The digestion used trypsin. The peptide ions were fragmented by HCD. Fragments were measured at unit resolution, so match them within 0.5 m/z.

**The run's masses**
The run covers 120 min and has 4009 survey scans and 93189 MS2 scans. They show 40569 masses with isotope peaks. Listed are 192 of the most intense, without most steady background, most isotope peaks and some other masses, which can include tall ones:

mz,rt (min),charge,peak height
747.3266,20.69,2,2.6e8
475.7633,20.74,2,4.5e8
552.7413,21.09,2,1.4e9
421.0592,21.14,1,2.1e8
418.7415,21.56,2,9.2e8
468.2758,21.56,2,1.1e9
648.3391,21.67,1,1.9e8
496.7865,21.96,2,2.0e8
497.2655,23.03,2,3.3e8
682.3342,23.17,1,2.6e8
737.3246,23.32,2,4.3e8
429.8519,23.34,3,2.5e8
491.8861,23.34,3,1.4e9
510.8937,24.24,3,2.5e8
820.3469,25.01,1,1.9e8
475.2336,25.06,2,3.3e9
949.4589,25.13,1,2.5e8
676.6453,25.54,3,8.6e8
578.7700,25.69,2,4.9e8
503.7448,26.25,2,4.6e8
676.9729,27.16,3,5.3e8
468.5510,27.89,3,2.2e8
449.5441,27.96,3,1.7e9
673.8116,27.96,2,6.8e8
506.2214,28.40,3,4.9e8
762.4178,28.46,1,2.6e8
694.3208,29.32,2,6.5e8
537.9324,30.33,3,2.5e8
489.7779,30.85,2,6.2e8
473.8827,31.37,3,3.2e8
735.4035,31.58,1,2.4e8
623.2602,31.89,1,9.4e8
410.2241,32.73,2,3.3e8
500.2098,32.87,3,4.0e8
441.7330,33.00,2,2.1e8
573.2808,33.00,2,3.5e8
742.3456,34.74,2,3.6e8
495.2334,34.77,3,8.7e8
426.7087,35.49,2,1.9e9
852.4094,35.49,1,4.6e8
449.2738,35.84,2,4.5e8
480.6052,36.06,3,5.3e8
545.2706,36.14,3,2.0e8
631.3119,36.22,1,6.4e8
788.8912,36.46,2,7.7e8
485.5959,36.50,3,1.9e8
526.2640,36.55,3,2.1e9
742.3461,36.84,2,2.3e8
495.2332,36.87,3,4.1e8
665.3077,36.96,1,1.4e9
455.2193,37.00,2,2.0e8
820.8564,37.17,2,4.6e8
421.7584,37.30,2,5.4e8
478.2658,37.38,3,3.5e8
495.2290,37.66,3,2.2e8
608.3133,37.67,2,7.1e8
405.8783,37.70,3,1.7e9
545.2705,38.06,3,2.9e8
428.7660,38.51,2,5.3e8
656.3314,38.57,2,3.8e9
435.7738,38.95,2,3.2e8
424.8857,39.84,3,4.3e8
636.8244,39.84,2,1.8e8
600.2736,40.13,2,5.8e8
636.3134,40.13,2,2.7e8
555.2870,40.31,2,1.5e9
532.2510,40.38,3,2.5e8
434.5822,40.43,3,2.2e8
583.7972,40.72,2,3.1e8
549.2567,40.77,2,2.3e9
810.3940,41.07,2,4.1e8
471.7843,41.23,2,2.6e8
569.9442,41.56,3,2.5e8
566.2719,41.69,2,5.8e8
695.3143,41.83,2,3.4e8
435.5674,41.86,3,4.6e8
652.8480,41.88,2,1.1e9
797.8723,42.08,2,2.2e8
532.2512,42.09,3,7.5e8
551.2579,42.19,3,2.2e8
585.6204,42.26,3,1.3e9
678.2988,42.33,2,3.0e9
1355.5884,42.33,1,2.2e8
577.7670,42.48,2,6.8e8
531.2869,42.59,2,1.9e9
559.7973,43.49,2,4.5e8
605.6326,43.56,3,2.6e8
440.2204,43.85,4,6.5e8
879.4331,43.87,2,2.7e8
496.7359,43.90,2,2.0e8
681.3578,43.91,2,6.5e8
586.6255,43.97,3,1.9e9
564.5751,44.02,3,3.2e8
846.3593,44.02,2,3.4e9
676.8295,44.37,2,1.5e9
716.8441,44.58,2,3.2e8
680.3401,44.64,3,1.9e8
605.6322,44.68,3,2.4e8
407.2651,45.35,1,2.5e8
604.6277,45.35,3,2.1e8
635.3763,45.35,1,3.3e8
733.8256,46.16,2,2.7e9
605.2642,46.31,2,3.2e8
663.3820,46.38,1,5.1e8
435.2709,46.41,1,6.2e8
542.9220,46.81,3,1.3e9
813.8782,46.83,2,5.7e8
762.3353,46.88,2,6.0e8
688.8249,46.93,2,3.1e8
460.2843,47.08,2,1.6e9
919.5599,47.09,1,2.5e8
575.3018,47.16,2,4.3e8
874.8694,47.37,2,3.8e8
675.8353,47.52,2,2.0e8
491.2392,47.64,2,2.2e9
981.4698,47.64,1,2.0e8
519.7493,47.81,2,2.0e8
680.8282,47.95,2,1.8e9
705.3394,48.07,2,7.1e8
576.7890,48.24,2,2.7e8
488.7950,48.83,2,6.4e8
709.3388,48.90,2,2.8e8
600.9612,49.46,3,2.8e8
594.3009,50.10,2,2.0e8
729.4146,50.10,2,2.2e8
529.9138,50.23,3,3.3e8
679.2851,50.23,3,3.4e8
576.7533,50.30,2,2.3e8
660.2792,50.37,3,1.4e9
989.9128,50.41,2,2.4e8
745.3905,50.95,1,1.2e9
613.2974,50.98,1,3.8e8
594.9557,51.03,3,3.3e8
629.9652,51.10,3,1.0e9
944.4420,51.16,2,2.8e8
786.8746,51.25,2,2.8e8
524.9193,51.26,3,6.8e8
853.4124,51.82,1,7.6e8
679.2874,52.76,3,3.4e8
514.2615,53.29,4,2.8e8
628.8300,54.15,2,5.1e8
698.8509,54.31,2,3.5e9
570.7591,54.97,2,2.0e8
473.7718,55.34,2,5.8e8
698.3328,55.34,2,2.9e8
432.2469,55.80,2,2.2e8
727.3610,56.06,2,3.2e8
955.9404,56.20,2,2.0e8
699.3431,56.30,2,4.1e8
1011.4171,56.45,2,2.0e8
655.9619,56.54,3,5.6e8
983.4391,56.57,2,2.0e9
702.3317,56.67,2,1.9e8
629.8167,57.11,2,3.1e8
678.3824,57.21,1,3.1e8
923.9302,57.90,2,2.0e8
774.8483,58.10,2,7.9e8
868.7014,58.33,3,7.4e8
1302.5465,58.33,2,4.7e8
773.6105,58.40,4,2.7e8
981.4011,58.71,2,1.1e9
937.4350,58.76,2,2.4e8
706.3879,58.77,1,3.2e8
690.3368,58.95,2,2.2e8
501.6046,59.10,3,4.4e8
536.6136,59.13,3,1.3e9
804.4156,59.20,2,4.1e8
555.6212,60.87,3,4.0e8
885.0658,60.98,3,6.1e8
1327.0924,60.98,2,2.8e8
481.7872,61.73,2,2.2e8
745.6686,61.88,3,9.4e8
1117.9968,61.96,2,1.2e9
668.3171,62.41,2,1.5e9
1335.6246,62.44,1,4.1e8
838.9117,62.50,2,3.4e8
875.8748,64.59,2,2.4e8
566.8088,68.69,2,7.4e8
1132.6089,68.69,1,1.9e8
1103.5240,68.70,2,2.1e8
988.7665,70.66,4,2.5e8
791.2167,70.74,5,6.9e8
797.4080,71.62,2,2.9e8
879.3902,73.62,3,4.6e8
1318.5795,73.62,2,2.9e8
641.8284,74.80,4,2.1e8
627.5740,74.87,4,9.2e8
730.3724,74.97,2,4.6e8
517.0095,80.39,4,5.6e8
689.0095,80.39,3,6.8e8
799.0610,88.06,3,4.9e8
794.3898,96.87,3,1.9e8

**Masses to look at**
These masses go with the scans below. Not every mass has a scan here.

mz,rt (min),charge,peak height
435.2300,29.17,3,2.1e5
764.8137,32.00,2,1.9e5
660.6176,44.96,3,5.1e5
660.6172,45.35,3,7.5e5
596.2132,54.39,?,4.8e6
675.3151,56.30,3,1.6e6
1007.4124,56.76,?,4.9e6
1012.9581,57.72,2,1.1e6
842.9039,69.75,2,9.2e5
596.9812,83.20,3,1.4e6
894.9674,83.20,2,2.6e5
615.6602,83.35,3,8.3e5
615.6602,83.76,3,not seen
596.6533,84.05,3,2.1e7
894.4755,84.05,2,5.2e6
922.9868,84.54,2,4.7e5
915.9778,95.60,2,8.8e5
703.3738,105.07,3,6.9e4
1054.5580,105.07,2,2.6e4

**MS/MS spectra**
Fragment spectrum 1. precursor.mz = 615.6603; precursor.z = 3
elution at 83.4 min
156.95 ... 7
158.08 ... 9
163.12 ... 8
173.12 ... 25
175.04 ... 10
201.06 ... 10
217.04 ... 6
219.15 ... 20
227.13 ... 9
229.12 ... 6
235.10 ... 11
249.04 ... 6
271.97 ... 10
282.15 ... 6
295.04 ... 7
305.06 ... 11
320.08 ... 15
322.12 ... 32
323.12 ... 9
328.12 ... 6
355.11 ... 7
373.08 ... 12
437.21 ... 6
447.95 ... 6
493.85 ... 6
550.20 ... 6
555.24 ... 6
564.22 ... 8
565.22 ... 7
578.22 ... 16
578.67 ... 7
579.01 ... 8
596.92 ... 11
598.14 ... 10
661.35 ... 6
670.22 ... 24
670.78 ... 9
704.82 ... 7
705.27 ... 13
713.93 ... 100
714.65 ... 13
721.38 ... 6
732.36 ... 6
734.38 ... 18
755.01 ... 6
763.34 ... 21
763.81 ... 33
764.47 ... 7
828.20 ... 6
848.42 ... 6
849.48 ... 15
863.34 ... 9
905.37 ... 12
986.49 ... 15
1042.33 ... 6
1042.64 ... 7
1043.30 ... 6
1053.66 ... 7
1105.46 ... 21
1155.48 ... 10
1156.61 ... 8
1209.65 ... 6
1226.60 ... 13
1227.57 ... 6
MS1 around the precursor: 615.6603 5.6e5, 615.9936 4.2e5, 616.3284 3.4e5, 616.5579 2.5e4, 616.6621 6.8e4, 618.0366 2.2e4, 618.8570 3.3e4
Peptide call: GDFVSLALH[+57.0215]NGLLEFR
Match confidence: 0.70
Peaks accounted for:
y1 +R 175.04
y2 +F 322.12
y4 +LE 564.22
y6 +GL 734.38
y7 +N 848.42
y8 +H[+57.0215] 1042.64
y9 +L 1155.48
y9^2+ 578.22
y10 +A 1226.60
y11^2+ +L 670.22
y12^2+ +S 713.93
y13^2+ +V 763.81
y15^3+ +DF 596.92
b2 +GD 173.12
b3 +F 320.08
y1-NH3 158.08
y2-NH3 305.06
y11-H2O^2+ 661.35
y12-H2O^2+ 704.82
y9 isotope 1156.61
y10 isotope 1227.57

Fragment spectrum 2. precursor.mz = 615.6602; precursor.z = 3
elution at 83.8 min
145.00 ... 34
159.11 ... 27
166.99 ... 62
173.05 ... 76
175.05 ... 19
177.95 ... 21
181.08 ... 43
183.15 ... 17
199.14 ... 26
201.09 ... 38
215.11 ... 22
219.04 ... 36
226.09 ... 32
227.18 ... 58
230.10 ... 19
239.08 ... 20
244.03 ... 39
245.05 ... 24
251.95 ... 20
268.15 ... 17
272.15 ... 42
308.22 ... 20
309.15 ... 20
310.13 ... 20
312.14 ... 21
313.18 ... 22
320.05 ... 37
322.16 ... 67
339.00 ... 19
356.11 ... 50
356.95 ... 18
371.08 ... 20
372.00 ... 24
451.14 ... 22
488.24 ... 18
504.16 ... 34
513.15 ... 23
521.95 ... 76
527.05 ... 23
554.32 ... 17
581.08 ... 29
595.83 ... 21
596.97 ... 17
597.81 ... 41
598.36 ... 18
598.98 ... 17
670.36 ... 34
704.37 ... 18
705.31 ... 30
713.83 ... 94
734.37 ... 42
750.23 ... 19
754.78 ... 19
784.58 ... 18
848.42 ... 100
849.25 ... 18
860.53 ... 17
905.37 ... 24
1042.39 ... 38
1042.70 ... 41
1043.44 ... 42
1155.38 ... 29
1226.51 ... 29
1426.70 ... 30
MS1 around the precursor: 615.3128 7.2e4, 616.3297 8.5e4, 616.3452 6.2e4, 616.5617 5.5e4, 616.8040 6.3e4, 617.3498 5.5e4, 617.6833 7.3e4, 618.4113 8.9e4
Peptide call: GDFVSLALH[+57.0215]NGLLEFR
Match confidence: 0.75
Peaks accounted for:
y1 +R 175.05
y2 +F 322.16
y3 +E 451.14
y3^2+ 226.09
y6 +GLL 734.37
y7 +N 848.42
y8 +H[+57.0215] 1042.39
y8^2+ 521.95
y10 +AL 1226.51
y11^2+ +L 670.36
y12 +S 1426.70
y12^2+ 713.83
b2 +GD 173.05
b3 +F 320.05
b5-H2O 488.24
a2 145.00
y7 isotope 849.25

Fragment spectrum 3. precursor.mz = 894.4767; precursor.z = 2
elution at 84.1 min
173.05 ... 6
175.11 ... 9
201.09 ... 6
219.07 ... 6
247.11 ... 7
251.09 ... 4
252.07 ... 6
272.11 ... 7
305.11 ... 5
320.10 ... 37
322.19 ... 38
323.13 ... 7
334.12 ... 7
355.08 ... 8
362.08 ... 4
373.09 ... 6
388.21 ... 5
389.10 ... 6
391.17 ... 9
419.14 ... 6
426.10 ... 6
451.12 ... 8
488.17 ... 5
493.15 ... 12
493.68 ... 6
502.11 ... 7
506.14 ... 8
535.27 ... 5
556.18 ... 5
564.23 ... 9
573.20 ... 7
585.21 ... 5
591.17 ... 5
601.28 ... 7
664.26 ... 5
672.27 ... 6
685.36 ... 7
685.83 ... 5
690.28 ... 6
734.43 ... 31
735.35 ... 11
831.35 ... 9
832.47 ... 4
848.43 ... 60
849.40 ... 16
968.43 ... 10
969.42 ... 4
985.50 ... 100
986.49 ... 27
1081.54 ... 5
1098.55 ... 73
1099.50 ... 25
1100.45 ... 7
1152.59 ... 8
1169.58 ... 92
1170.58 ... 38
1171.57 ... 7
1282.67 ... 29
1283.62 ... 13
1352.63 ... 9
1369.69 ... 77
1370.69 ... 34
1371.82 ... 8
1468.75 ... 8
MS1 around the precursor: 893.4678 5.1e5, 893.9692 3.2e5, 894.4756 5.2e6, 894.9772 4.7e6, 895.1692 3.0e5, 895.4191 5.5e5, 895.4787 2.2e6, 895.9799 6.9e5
Peptide call: GDFVSLALHNGLLEFR
Match confidence: 0.99
Peaks accounted for:
y1 +R 175.11
y2 +F 322.19
y3 +E 451.12
y4 +L 564.23
y6 +GL 734.43
y7 +N 848.43
y8 +H 985.50
y8^2+ 493.15
y9 +L 1098.55
y10 +A 1169.58
y10^2+ 585.21
y11 +L 1282.67
y12 +S 1369.69
y12^2+ 685.36
y13 +V 1468.75
b2 +GD 173.05
b3 +F 320.10
b4 +V 419.14
b5 +S 506.14
b7 +LA 690.28
y2-NH3 305.11
y7-NH3 831.35
y8-NH3 968.43
y9-NH3 1081.54
y10-NH3 1152.59
y12-NH3 1352.63
b5-H2O 488.17
b6-H2O 601.28
b7-H2O 672.27
a4 391.17
a6 591.17
y6 isotope 735.35
y7-NH3 isotope 832.47
y7 isotope 849.40
y8-NH3 isotope 969.42
y8 isotope 986.49
y9 isotope 1099.50
y10 isotope 1170.58
y11 isotope 1283.62
y12 isotope 1370.69

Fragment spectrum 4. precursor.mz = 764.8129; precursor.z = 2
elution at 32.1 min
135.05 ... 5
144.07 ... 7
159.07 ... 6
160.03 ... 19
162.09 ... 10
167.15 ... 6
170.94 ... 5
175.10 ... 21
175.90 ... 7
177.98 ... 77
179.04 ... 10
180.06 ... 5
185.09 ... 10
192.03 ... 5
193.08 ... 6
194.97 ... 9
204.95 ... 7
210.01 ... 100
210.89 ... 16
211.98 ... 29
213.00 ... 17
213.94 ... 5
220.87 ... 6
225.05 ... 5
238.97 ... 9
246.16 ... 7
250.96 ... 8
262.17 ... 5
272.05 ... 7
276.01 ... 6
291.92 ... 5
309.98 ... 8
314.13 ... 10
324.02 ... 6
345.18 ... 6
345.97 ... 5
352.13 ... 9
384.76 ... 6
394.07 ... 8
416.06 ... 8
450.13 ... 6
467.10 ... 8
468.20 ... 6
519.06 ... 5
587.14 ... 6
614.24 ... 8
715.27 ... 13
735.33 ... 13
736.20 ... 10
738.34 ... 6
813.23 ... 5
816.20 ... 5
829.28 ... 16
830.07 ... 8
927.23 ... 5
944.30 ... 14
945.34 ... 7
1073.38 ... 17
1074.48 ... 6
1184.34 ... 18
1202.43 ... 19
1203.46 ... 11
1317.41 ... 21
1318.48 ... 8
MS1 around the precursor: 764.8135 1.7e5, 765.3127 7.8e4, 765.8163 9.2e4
Peptide call: NPDEEDNTFYER
Match confidence: 0.99
Peaks accounted for:
y1 +R 175.10
y3 +YE 467.10
y4 +F 614.24
y5 +T 715.27
y6 +N 829.28
y7 +D 944.30
y8 +E 1073.38
y9 +E 1202.43
y10 +D 1317.41
b2 +NP 211.98
y3-NH3 450.13
y7-NH3 927.23
y9-H2O 1184.34
b2-NH3 194.97
b3-NH3 309.98
y7 isotope 945.34
y8 isotope 1074.48
y9 isotope 1203.46
y10 isotope 1318.48

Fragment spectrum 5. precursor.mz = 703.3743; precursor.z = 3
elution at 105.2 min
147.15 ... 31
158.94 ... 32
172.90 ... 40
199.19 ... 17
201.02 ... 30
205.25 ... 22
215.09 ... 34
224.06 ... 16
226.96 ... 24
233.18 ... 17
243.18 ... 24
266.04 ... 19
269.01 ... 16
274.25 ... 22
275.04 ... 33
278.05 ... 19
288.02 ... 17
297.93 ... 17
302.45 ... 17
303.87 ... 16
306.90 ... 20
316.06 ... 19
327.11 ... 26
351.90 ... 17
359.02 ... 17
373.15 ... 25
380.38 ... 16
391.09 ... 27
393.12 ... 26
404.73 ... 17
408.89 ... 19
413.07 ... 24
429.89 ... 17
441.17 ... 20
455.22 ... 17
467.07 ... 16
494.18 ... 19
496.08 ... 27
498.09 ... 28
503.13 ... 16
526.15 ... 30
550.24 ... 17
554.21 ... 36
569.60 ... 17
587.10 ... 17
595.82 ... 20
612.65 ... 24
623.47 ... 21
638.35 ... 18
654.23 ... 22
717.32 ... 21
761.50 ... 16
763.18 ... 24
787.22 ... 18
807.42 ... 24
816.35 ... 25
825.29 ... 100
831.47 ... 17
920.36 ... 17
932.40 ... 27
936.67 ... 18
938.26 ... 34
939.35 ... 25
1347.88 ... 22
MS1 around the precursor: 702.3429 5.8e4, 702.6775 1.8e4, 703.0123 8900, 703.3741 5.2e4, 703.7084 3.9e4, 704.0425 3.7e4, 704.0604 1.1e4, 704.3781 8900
Peptide call: DHDQLTDLILLNYIFFK
Match confidence: 0.99
Peaks accounted for:
y1 +K 147.15
y3 +FF 441.17
y4 +I 554.21
y5 +Y 717.32
y6 +N 831.47
y13^2+ 807.42
b4 496.08
b7 +LTD 825.29
b7^2+ 413.07
b8 +L 938.26
b9^2+ +I 526.15
b8-H2O 920.36
b8 isotope 939.35

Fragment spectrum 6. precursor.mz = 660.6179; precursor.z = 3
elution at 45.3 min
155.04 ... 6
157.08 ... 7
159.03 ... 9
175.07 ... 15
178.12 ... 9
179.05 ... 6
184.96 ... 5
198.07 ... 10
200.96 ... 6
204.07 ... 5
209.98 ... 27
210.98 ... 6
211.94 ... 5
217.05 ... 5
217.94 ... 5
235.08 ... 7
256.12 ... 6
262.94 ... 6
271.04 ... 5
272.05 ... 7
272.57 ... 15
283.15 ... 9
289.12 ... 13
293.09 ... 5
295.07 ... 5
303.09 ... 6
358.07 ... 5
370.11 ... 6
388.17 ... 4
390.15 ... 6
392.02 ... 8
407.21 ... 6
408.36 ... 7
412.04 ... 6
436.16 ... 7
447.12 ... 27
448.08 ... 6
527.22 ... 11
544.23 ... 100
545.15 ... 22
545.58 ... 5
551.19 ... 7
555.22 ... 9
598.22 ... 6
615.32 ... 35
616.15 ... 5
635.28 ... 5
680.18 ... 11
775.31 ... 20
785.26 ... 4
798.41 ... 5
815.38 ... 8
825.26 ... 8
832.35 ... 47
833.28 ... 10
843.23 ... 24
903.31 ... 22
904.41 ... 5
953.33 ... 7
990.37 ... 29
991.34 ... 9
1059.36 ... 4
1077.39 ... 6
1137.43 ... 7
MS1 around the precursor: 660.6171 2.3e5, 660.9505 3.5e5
Peptide call: C[+57.0215]KFDEYFSAGC[+57.0215]APGSQR
Match confidence: 0.99
Peaks accounted for:
y1 +R 175.07
y2 +Q 303.09
y3 +S 390.15
y4 +G 447.12
y5 +P 544.23
y5^2+ 272.57
y6 +A 615.32
y7 +C[+57.0215] 775.31
y7^2+ 388.17
y8 +G 832.35
y11 +FSA 1137.43
b2 +C[+57.0215]K 289.12
b3 +F 436.16
b4 +D 551.19
b5 +E 680.18
b6 +Y 843.23
b8 +FS 1077.39
y1-H2O 157.08
y5-NH3 527.22
y6-NH3 598.22
b2-H2O 271.04
b2-NH3 272.05
b6-H2O 825.26
b8-H2O 1059.36
y9 or b16^2+ 903.31
b7 or y10 990.37
y4 isotope 448.08
y5 isotope 545.15
y6 isotope 616.15
y8 isotope 833.28

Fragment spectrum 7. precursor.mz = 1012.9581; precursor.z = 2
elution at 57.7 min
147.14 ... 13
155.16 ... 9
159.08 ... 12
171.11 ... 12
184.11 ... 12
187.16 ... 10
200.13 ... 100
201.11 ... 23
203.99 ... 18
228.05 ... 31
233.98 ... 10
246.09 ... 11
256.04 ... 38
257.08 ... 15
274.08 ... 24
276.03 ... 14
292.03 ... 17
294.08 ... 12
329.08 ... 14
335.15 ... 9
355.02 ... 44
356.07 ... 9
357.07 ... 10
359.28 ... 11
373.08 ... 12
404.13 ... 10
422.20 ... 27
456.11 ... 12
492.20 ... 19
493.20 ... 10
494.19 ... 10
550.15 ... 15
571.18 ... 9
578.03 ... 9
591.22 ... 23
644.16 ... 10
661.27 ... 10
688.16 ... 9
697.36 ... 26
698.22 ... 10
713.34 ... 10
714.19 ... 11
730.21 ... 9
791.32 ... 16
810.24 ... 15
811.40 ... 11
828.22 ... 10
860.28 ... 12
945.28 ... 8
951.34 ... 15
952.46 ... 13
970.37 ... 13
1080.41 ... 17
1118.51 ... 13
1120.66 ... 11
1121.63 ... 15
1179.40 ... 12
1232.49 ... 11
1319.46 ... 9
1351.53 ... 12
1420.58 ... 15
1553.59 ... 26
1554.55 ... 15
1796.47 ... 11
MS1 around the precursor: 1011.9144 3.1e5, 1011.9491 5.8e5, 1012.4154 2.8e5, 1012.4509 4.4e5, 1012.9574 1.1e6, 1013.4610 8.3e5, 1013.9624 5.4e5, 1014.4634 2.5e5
Peptide call: WSVVSN[+0.9840]GDVEC[+57.0215]TVVDETK
Match confidence: 0.95
Peaks accounted for:
y1 +K 147.14
y4 +DET 492.20
y5 +V 591.22
y7 +TV 791.32
y8 +C[+57.0215] 951.34
y9 +E 1080.41
y10 +V 1179.40
y12 +GD 1351.53
y14 +SN[+0.9840] 1553.59
b2 +WS 274.08
b3 +V 373.08
b9 945.28
b2-H2O 256.04
b3-H2O 355.02
b7-H2O 713.34
b7-NH3 714.19
b8-H2O 828.22
a2 246.09
b3-H2O isotope 356.07
y14 isotope 1554.55

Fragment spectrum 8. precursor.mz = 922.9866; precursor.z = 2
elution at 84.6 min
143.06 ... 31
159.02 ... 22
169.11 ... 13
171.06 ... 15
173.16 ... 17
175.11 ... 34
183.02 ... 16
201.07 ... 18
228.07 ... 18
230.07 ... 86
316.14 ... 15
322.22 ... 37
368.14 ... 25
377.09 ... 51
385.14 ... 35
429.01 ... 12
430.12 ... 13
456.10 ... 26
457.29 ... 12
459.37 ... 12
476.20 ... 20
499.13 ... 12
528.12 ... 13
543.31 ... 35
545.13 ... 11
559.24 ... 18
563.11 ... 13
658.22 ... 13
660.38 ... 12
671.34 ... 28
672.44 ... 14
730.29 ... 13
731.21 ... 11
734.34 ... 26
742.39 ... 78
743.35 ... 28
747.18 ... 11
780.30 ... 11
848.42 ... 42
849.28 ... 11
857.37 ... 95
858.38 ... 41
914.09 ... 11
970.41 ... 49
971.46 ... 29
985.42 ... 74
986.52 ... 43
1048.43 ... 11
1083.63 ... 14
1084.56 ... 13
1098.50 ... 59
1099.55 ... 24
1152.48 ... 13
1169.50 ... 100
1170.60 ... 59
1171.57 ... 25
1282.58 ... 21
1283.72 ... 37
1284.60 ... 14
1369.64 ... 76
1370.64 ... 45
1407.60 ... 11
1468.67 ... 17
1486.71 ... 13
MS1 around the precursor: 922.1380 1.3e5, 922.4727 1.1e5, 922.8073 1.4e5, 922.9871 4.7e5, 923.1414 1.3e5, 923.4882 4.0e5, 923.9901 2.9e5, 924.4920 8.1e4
Peptide call: GD[+57.0215]FVSLALHNGLLEFR
Match confidence: 0.40
Could also be: [+57.0215]-GDFVSLALHNGLLEFR (0.25)
Positional isomers that this scan does not fully resolve.
Peaks accounted for under the best match:
y1 +R 175.11
y2 +F 322.22
y6 734.34
y7 +N 848.42
y8 +H 985.42
y9 +L 1098.50
y10 +A 1169.50
y11 +L 1282.58
y12 +S 1369.64
y13 +V 1468.67
b2 +GD[+57.0215] 230.07
b3 +F 377.09
b4 +V 476.20
b5 +S 563.11
b7 +LA 747.18
y5-NH3 660.38
b5-H2O 545.13
b6-H2O 658.22
b7-NH3 730.29
precursor-H2O^2+ 914.09
y7 isotope 849.28
y8 isotope 986.52
y9 isotope 1099.55
y10 isotope 1170.60
y12 isotope 1370.64

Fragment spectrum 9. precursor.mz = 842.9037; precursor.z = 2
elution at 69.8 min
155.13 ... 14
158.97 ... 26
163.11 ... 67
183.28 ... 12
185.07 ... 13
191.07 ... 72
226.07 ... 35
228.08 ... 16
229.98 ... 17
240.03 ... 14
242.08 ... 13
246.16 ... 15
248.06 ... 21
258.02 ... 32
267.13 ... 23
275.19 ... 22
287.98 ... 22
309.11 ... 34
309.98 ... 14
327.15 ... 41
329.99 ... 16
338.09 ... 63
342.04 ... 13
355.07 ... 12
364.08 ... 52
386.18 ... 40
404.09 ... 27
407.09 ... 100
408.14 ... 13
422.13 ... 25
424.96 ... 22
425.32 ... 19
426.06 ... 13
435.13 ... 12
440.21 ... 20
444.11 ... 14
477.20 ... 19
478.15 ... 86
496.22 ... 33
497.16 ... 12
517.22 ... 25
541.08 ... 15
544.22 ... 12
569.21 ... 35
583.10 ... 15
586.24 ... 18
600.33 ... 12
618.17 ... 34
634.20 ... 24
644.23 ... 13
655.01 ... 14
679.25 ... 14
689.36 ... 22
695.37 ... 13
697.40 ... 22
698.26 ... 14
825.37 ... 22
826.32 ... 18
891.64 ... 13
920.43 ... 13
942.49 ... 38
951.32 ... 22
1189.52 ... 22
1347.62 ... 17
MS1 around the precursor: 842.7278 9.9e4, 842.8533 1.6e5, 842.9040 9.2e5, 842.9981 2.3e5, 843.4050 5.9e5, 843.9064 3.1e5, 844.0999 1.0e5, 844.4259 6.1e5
Peptide call: [+43.0058]-FFSASC[+57.0215]VPGATIEQK
Match confidence: 0.90
Peaks accounted for:
y2 +QK 275.19
y3 +E 404.09
y4 +I 517.22
y5 +T 618.17
y6 +A 689.36
y8^2+ +PG 422.13
y9 +V 942.49
y11 +SC[+57.0215] 1189.52
y13 +SA 1347.62
b1 +[+43.0058]-F 191.07
b2 +F 338.09
b4 +SA 496.22
b5 +S 583.10
y3-H2O 386.18
y5-H2O 600.33
y8-H2O 825.37
b3-H2O 407.09
b4-H2O 478.15
a1 163.11
b3-H2O isotope 408.14
b4 isotope 497.16

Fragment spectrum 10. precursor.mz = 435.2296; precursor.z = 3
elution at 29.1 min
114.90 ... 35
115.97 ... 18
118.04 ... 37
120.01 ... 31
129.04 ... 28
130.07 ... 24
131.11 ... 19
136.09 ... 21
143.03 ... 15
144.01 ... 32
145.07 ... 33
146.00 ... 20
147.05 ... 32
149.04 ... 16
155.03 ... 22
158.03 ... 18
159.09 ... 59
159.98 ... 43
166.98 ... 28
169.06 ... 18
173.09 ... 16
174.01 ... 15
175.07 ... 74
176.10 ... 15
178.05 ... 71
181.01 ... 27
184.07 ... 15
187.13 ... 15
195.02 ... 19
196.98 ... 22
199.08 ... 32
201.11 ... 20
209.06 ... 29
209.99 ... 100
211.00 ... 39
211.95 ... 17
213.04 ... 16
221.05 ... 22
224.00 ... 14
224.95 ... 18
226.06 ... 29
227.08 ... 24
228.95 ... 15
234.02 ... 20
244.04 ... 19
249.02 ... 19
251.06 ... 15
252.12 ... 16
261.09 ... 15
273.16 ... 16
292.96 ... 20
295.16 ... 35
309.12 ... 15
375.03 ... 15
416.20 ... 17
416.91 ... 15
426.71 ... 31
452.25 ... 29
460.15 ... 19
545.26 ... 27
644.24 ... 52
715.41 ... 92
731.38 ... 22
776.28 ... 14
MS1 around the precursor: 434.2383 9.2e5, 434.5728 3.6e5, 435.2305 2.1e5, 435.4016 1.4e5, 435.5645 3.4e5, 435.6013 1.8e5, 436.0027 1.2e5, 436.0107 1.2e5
Peptide call: PGAPEHAVELQR
Match confidence: 0.99
Peaks accounted for:
y1 +R 175.07
y3 +LQ 416.20
y4 +E 545.26
y4^2+ 273.16
y5 +V 644.24
y6 +A 715.41
y7^2+ +H 426.71
b2 +PG 155.03
b3 +A 226.06
b5 +PE 452.25
b6^2+ +H 295.16
y1-NH3 158.03

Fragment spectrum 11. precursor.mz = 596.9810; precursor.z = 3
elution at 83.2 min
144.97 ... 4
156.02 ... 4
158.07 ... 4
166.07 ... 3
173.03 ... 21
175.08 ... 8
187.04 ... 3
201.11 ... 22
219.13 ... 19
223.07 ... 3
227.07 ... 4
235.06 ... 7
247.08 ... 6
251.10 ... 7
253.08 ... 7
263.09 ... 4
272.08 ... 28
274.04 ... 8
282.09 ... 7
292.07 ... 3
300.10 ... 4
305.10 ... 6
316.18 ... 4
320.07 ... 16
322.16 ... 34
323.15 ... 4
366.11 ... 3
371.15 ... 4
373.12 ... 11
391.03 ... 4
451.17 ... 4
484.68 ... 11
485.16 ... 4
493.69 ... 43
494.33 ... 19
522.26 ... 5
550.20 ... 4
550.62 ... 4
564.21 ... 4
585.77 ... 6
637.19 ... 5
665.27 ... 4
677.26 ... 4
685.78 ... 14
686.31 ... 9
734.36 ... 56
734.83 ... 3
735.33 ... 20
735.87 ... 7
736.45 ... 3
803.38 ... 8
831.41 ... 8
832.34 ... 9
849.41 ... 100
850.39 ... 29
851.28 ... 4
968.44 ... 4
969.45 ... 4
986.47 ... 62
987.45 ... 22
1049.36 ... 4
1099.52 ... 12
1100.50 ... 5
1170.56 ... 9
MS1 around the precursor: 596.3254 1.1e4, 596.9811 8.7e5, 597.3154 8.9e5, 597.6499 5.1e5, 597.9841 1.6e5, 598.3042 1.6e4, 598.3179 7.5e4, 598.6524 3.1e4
Against scan 3, this peptide measures about 0.98 Da heavier. Shared peaks include scan 3's b2, b3, y1, y2, y3, y4, y6 and y12^2+.
Peptide call: GDFVSLALHN[+0.9840]GLLEFR
Match confidence: 0.99
Peaks accounted for:
y1 +R 175.08
y2 +F 322.16
y3 +E 451.17
y4 +L 564.21
y6 +GL 734.36
y7 +N[+0.9840] 849.41
y8 +H 986.47
y8^2+ 493.69
y9 +L 1099.52
y9^2+ 550.20
y10 +A 1170.56
y10^2+ 585.77
y12^2+ +SL 685.78
b2 +GD 173.03
b3 +F 320.07
b8 803.38
y1-NH3 158.07
y2-NH3 305.10
y7-H2O 831.41
y7-NH3 832.34
y8-H2O 968.44
a2 144.97
a3 292.07
y8-H2O^2+ or y13-H2O^3+ 484.68
y7 isotope 850.39
y8 isotope 987.45
y9 isotope 1100.50

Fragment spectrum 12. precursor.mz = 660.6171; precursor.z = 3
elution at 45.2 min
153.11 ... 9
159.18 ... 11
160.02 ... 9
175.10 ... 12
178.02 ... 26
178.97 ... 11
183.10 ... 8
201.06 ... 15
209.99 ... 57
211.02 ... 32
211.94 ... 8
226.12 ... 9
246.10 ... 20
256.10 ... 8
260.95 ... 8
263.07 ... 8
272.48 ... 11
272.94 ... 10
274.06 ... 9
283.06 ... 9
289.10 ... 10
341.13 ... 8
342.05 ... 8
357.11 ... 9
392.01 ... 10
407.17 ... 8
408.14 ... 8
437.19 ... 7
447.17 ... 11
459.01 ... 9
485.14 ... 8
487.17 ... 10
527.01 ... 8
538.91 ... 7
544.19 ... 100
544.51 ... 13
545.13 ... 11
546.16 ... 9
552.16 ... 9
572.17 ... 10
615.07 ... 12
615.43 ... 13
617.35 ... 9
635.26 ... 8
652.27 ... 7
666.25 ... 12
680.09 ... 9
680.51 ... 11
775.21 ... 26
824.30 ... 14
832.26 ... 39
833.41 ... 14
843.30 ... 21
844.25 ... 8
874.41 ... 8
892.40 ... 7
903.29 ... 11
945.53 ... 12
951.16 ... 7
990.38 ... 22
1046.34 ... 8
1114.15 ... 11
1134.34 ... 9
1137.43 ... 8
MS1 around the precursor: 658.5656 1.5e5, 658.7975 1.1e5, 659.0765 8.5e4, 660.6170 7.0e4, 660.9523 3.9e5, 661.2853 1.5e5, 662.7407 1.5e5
The same precursor as scan 6 and at about the same time. The peaks in common include that scan's b6, y1, y4, y5, y6, y7, y8 and y11.
Peptide call: C[+57.0215]KFDEYFSAGC[+57.0215]APGSQR
Match confidence: 0.99
Peaks accounted for:
y1 +R 175.10
y4 +GSQ 447.17
y5 +P 544.19
y6 +A 615.43
y7 +C[+57.0215] 775.21
y8 +G 832.26
y11 +FSA 1137.43
b2 +C[+57.0215]K 289.10
b5 +FDE 680.09
b5^2+ 341.13
b6 +Y 843.30
a5 652.27
y9 or b16^2+ 903.29
b7 or y10 990.38
y8 isotope 833.41
b6 isotope 844.25

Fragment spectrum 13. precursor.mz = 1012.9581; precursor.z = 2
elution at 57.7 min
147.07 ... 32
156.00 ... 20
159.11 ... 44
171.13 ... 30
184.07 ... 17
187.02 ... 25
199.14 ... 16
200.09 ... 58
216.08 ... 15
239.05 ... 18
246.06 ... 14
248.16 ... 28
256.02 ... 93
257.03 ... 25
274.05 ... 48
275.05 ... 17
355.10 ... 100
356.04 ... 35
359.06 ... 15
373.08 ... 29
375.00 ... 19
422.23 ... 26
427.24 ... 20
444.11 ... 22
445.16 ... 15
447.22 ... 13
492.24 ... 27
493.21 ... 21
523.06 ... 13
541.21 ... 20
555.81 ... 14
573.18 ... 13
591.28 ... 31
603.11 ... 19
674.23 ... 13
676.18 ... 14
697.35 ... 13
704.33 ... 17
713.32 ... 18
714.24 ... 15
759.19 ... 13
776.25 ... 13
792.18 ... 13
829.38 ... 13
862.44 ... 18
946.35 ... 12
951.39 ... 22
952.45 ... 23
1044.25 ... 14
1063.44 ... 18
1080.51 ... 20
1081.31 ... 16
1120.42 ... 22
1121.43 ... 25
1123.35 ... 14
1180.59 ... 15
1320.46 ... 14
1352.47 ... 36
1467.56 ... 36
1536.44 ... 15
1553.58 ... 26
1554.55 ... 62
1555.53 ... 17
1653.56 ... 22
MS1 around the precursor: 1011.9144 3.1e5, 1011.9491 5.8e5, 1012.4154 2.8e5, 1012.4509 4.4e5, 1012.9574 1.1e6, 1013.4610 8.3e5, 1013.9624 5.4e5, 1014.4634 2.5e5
Peptide call: not identified

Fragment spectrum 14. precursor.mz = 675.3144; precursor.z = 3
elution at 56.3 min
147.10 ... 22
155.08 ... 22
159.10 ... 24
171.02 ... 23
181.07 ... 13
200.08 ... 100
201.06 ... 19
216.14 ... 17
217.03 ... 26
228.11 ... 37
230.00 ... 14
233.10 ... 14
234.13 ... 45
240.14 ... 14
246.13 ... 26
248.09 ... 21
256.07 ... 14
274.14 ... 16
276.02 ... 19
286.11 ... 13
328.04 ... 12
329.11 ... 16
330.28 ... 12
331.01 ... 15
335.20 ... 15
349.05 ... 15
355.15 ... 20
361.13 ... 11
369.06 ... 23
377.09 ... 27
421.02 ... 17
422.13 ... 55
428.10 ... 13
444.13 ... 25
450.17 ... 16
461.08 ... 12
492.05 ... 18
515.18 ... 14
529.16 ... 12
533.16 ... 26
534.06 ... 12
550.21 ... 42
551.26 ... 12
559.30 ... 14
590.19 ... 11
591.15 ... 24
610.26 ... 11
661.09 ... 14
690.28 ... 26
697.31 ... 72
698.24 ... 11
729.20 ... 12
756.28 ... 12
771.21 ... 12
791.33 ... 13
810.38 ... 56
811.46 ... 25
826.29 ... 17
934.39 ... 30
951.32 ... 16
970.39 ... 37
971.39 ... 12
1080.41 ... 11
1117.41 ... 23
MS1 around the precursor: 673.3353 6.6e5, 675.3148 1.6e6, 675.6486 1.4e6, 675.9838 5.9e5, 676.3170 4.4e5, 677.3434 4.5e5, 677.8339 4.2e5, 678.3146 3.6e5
Relative to scan 7, the neutral mass is about 0.98 Da lighter. Recurring here: scan 7's b2, y1, y4, y5, y7, y8 and y9.
Peptide call: WSVVSNGDVEC[+57.0215]TVVDETK
Match confidence: 0.99
Peaks accounted for:
y1 +K 147.10
y2 +T 248.09
y3 +E 377.09
y4 +D 492.05
y5 +V 591.15
y6 +V 690.28
y7 +T 791.33
y8 +C[+57.0215] 951.32
y9 +E 1080.41
y10^2+ +V 590.19
y15^2+ 826.29
b2 +WS 274.14
b5 +VVS 559.30
y8-NH3 934.39
b2-H2O 256.07
b3-H2O 355.15
a2 246.13

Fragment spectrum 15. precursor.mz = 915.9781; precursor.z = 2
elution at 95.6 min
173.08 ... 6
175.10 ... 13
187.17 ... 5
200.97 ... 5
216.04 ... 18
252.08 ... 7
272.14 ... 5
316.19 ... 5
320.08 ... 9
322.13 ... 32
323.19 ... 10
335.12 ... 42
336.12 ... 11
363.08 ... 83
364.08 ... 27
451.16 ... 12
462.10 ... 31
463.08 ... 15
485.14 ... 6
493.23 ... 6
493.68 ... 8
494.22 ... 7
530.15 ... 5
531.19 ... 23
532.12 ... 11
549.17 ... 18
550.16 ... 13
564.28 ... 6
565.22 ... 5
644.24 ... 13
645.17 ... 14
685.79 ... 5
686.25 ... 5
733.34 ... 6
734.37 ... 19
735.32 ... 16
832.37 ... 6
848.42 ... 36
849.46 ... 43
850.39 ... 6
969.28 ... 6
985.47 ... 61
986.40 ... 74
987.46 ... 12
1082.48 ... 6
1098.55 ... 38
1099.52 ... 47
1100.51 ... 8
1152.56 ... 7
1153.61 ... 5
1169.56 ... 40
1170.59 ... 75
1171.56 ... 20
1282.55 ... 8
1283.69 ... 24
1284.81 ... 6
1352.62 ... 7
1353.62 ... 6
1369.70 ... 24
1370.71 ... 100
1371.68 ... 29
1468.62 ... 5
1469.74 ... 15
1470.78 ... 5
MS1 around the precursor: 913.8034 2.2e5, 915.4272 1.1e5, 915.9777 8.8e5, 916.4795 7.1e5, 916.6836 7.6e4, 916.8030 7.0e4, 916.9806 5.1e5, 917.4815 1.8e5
Relative to scan 3, this peptide measures about 43.00 Da heavier. Recurring here: that scan's y6, y7, y8, y9, y10, y11, y12 and y12^2+. Moved by the same mass: that scan's b2 to 216.04, b3 to 363.08, b4 to 462.10, b5 to 549.17, b7 to 733.34.
Peptide call: [+43.0058]-GDFVSLALHNGLLEFR
Match confidence: 0.75
Peaks accounted for:
y1 +R 175.10
y2 +F 322.13
y3 +E 451.16
y4 +L 564.28
y6 +GL 734.37
y7 +N 848.42
y8 +H 985.47
y8^2+ 493.68
y9 +L 1098.55
y10 +A 1169.56
y11 +L 1282.55
y12 +S 1369.70
y12^2+ 685.79
b2 +[+43.0058]-GD 216.04
b3 +F 363.08
b4 +V 462.10
b5 +S 549.17
b7 +LA 733.34
y10-NH3 1152.56
b5-H2O 531.19
b6-H2O 644.24
a3 335.12
b3 isotope 364.08
y10-NH3 isotope 1153.61

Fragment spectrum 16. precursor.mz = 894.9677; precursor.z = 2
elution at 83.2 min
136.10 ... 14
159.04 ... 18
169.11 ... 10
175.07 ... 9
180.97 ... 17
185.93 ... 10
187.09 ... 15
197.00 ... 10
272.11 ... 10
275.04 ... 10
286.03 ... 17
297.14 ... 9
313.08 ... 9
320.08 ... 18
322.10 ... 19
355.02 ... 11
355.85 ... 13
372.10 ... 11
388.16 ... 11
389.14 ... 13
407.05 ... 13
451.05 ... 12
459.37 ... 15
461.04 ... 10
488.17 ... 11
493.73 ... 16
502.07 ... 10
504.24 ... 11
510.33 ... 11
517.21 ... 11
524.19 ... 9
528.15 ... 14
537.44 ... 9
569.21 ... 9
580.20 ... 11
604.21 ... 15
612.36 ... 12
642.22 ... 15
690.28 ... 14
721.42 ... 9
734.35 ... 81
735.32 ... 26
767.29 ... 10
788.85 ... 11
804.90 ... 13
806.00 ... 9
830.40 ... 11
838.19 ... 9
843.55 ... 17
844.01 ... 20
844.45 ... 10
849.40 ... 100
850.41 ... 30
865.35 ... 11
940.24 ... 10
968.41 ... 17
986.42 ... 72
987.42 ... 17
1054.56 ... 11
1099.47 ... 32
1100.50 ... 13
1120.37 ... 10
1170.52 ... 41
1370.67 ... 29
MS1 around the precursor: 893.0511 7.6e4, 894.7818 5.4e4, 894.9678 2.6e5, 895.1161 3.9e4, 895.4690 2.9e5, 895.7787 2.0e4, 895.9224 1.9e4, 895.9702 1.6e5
The same neutral mass as scan 11, at another charge and at about the same time. The peaks in common include that scan's y2, y3, y6, y7, y8, y8^2+, y9 and y10.
Peptide call: GDFVSLALHN[+0.9840]GLLEFR
Match confidence: 0.98
Peaks accounted for:
y1 +R 175.07
y2 +F 322.10
y3 +E 451.05
y6 +GLL 734.35
y7 +N[+0.9840] 849.40
y8 +H 986.42
y8^2+ 493.73
y9 +L 1099.47
y10 +A 1170.52
y12 +SL 1370.67
b3 +GDF 320.08
b7 690.28
y8-H2O 968.41
b5-H2O 488.17
y6 isotope 735.32
y7 isotope 850.41
y8 isotope 987.42
y9 isotope 1100.50

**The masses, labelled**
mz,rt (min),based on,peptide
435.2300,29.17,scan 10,PGAPEHAVELQR
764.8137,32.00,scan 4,NPDEEDNTFYER
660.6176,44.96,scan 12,C[+57.0215]KFDEYFSAGC[+57.0215]APGSQR
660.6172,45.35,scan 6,C[+57.0215]KFDEYFSAGC[+57.0215]APGSQR
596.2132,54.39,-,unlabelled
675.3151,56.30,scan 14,WSVVSNGDVEC[+57.0215]TVVDETK
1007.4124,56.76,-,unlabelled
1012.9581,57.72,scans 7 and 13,WSVVSN[+0.9840]GDVEC[+57.0215]TVVDETK
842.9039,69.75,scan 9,[+43.0058]-FFSASC[+57.0215]VPGATIEQK
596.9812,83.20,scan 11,GDFVSLALHN[+0.9840]GLLEFR
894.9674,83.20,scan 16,GDFVSLALHN[+0.9840]GLLEFR
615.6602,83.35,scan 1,GDFVSLALH[+57.0215]NGLLEFR (uncertain)
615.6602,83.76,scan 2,GDFVSLALH[+57.0215]NGLLEFR (uncertain)
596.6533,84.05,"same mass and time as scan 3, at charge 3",GDFVSLALHNGLLEFR
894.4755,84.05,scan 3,GDFVSLALHNGLLEFR
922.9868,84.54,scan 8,GD[+57.0215]FVSLALHNGLLEFR (only a guess)
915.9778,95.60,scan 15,[+43.0058]-GDFVSLALHNGLLEFR (uncertain)
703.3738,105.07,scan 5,DHDQLTDLILLNYIFFK
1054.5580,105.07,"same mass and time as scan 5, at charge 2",DHDQLTDLILLNYIFFK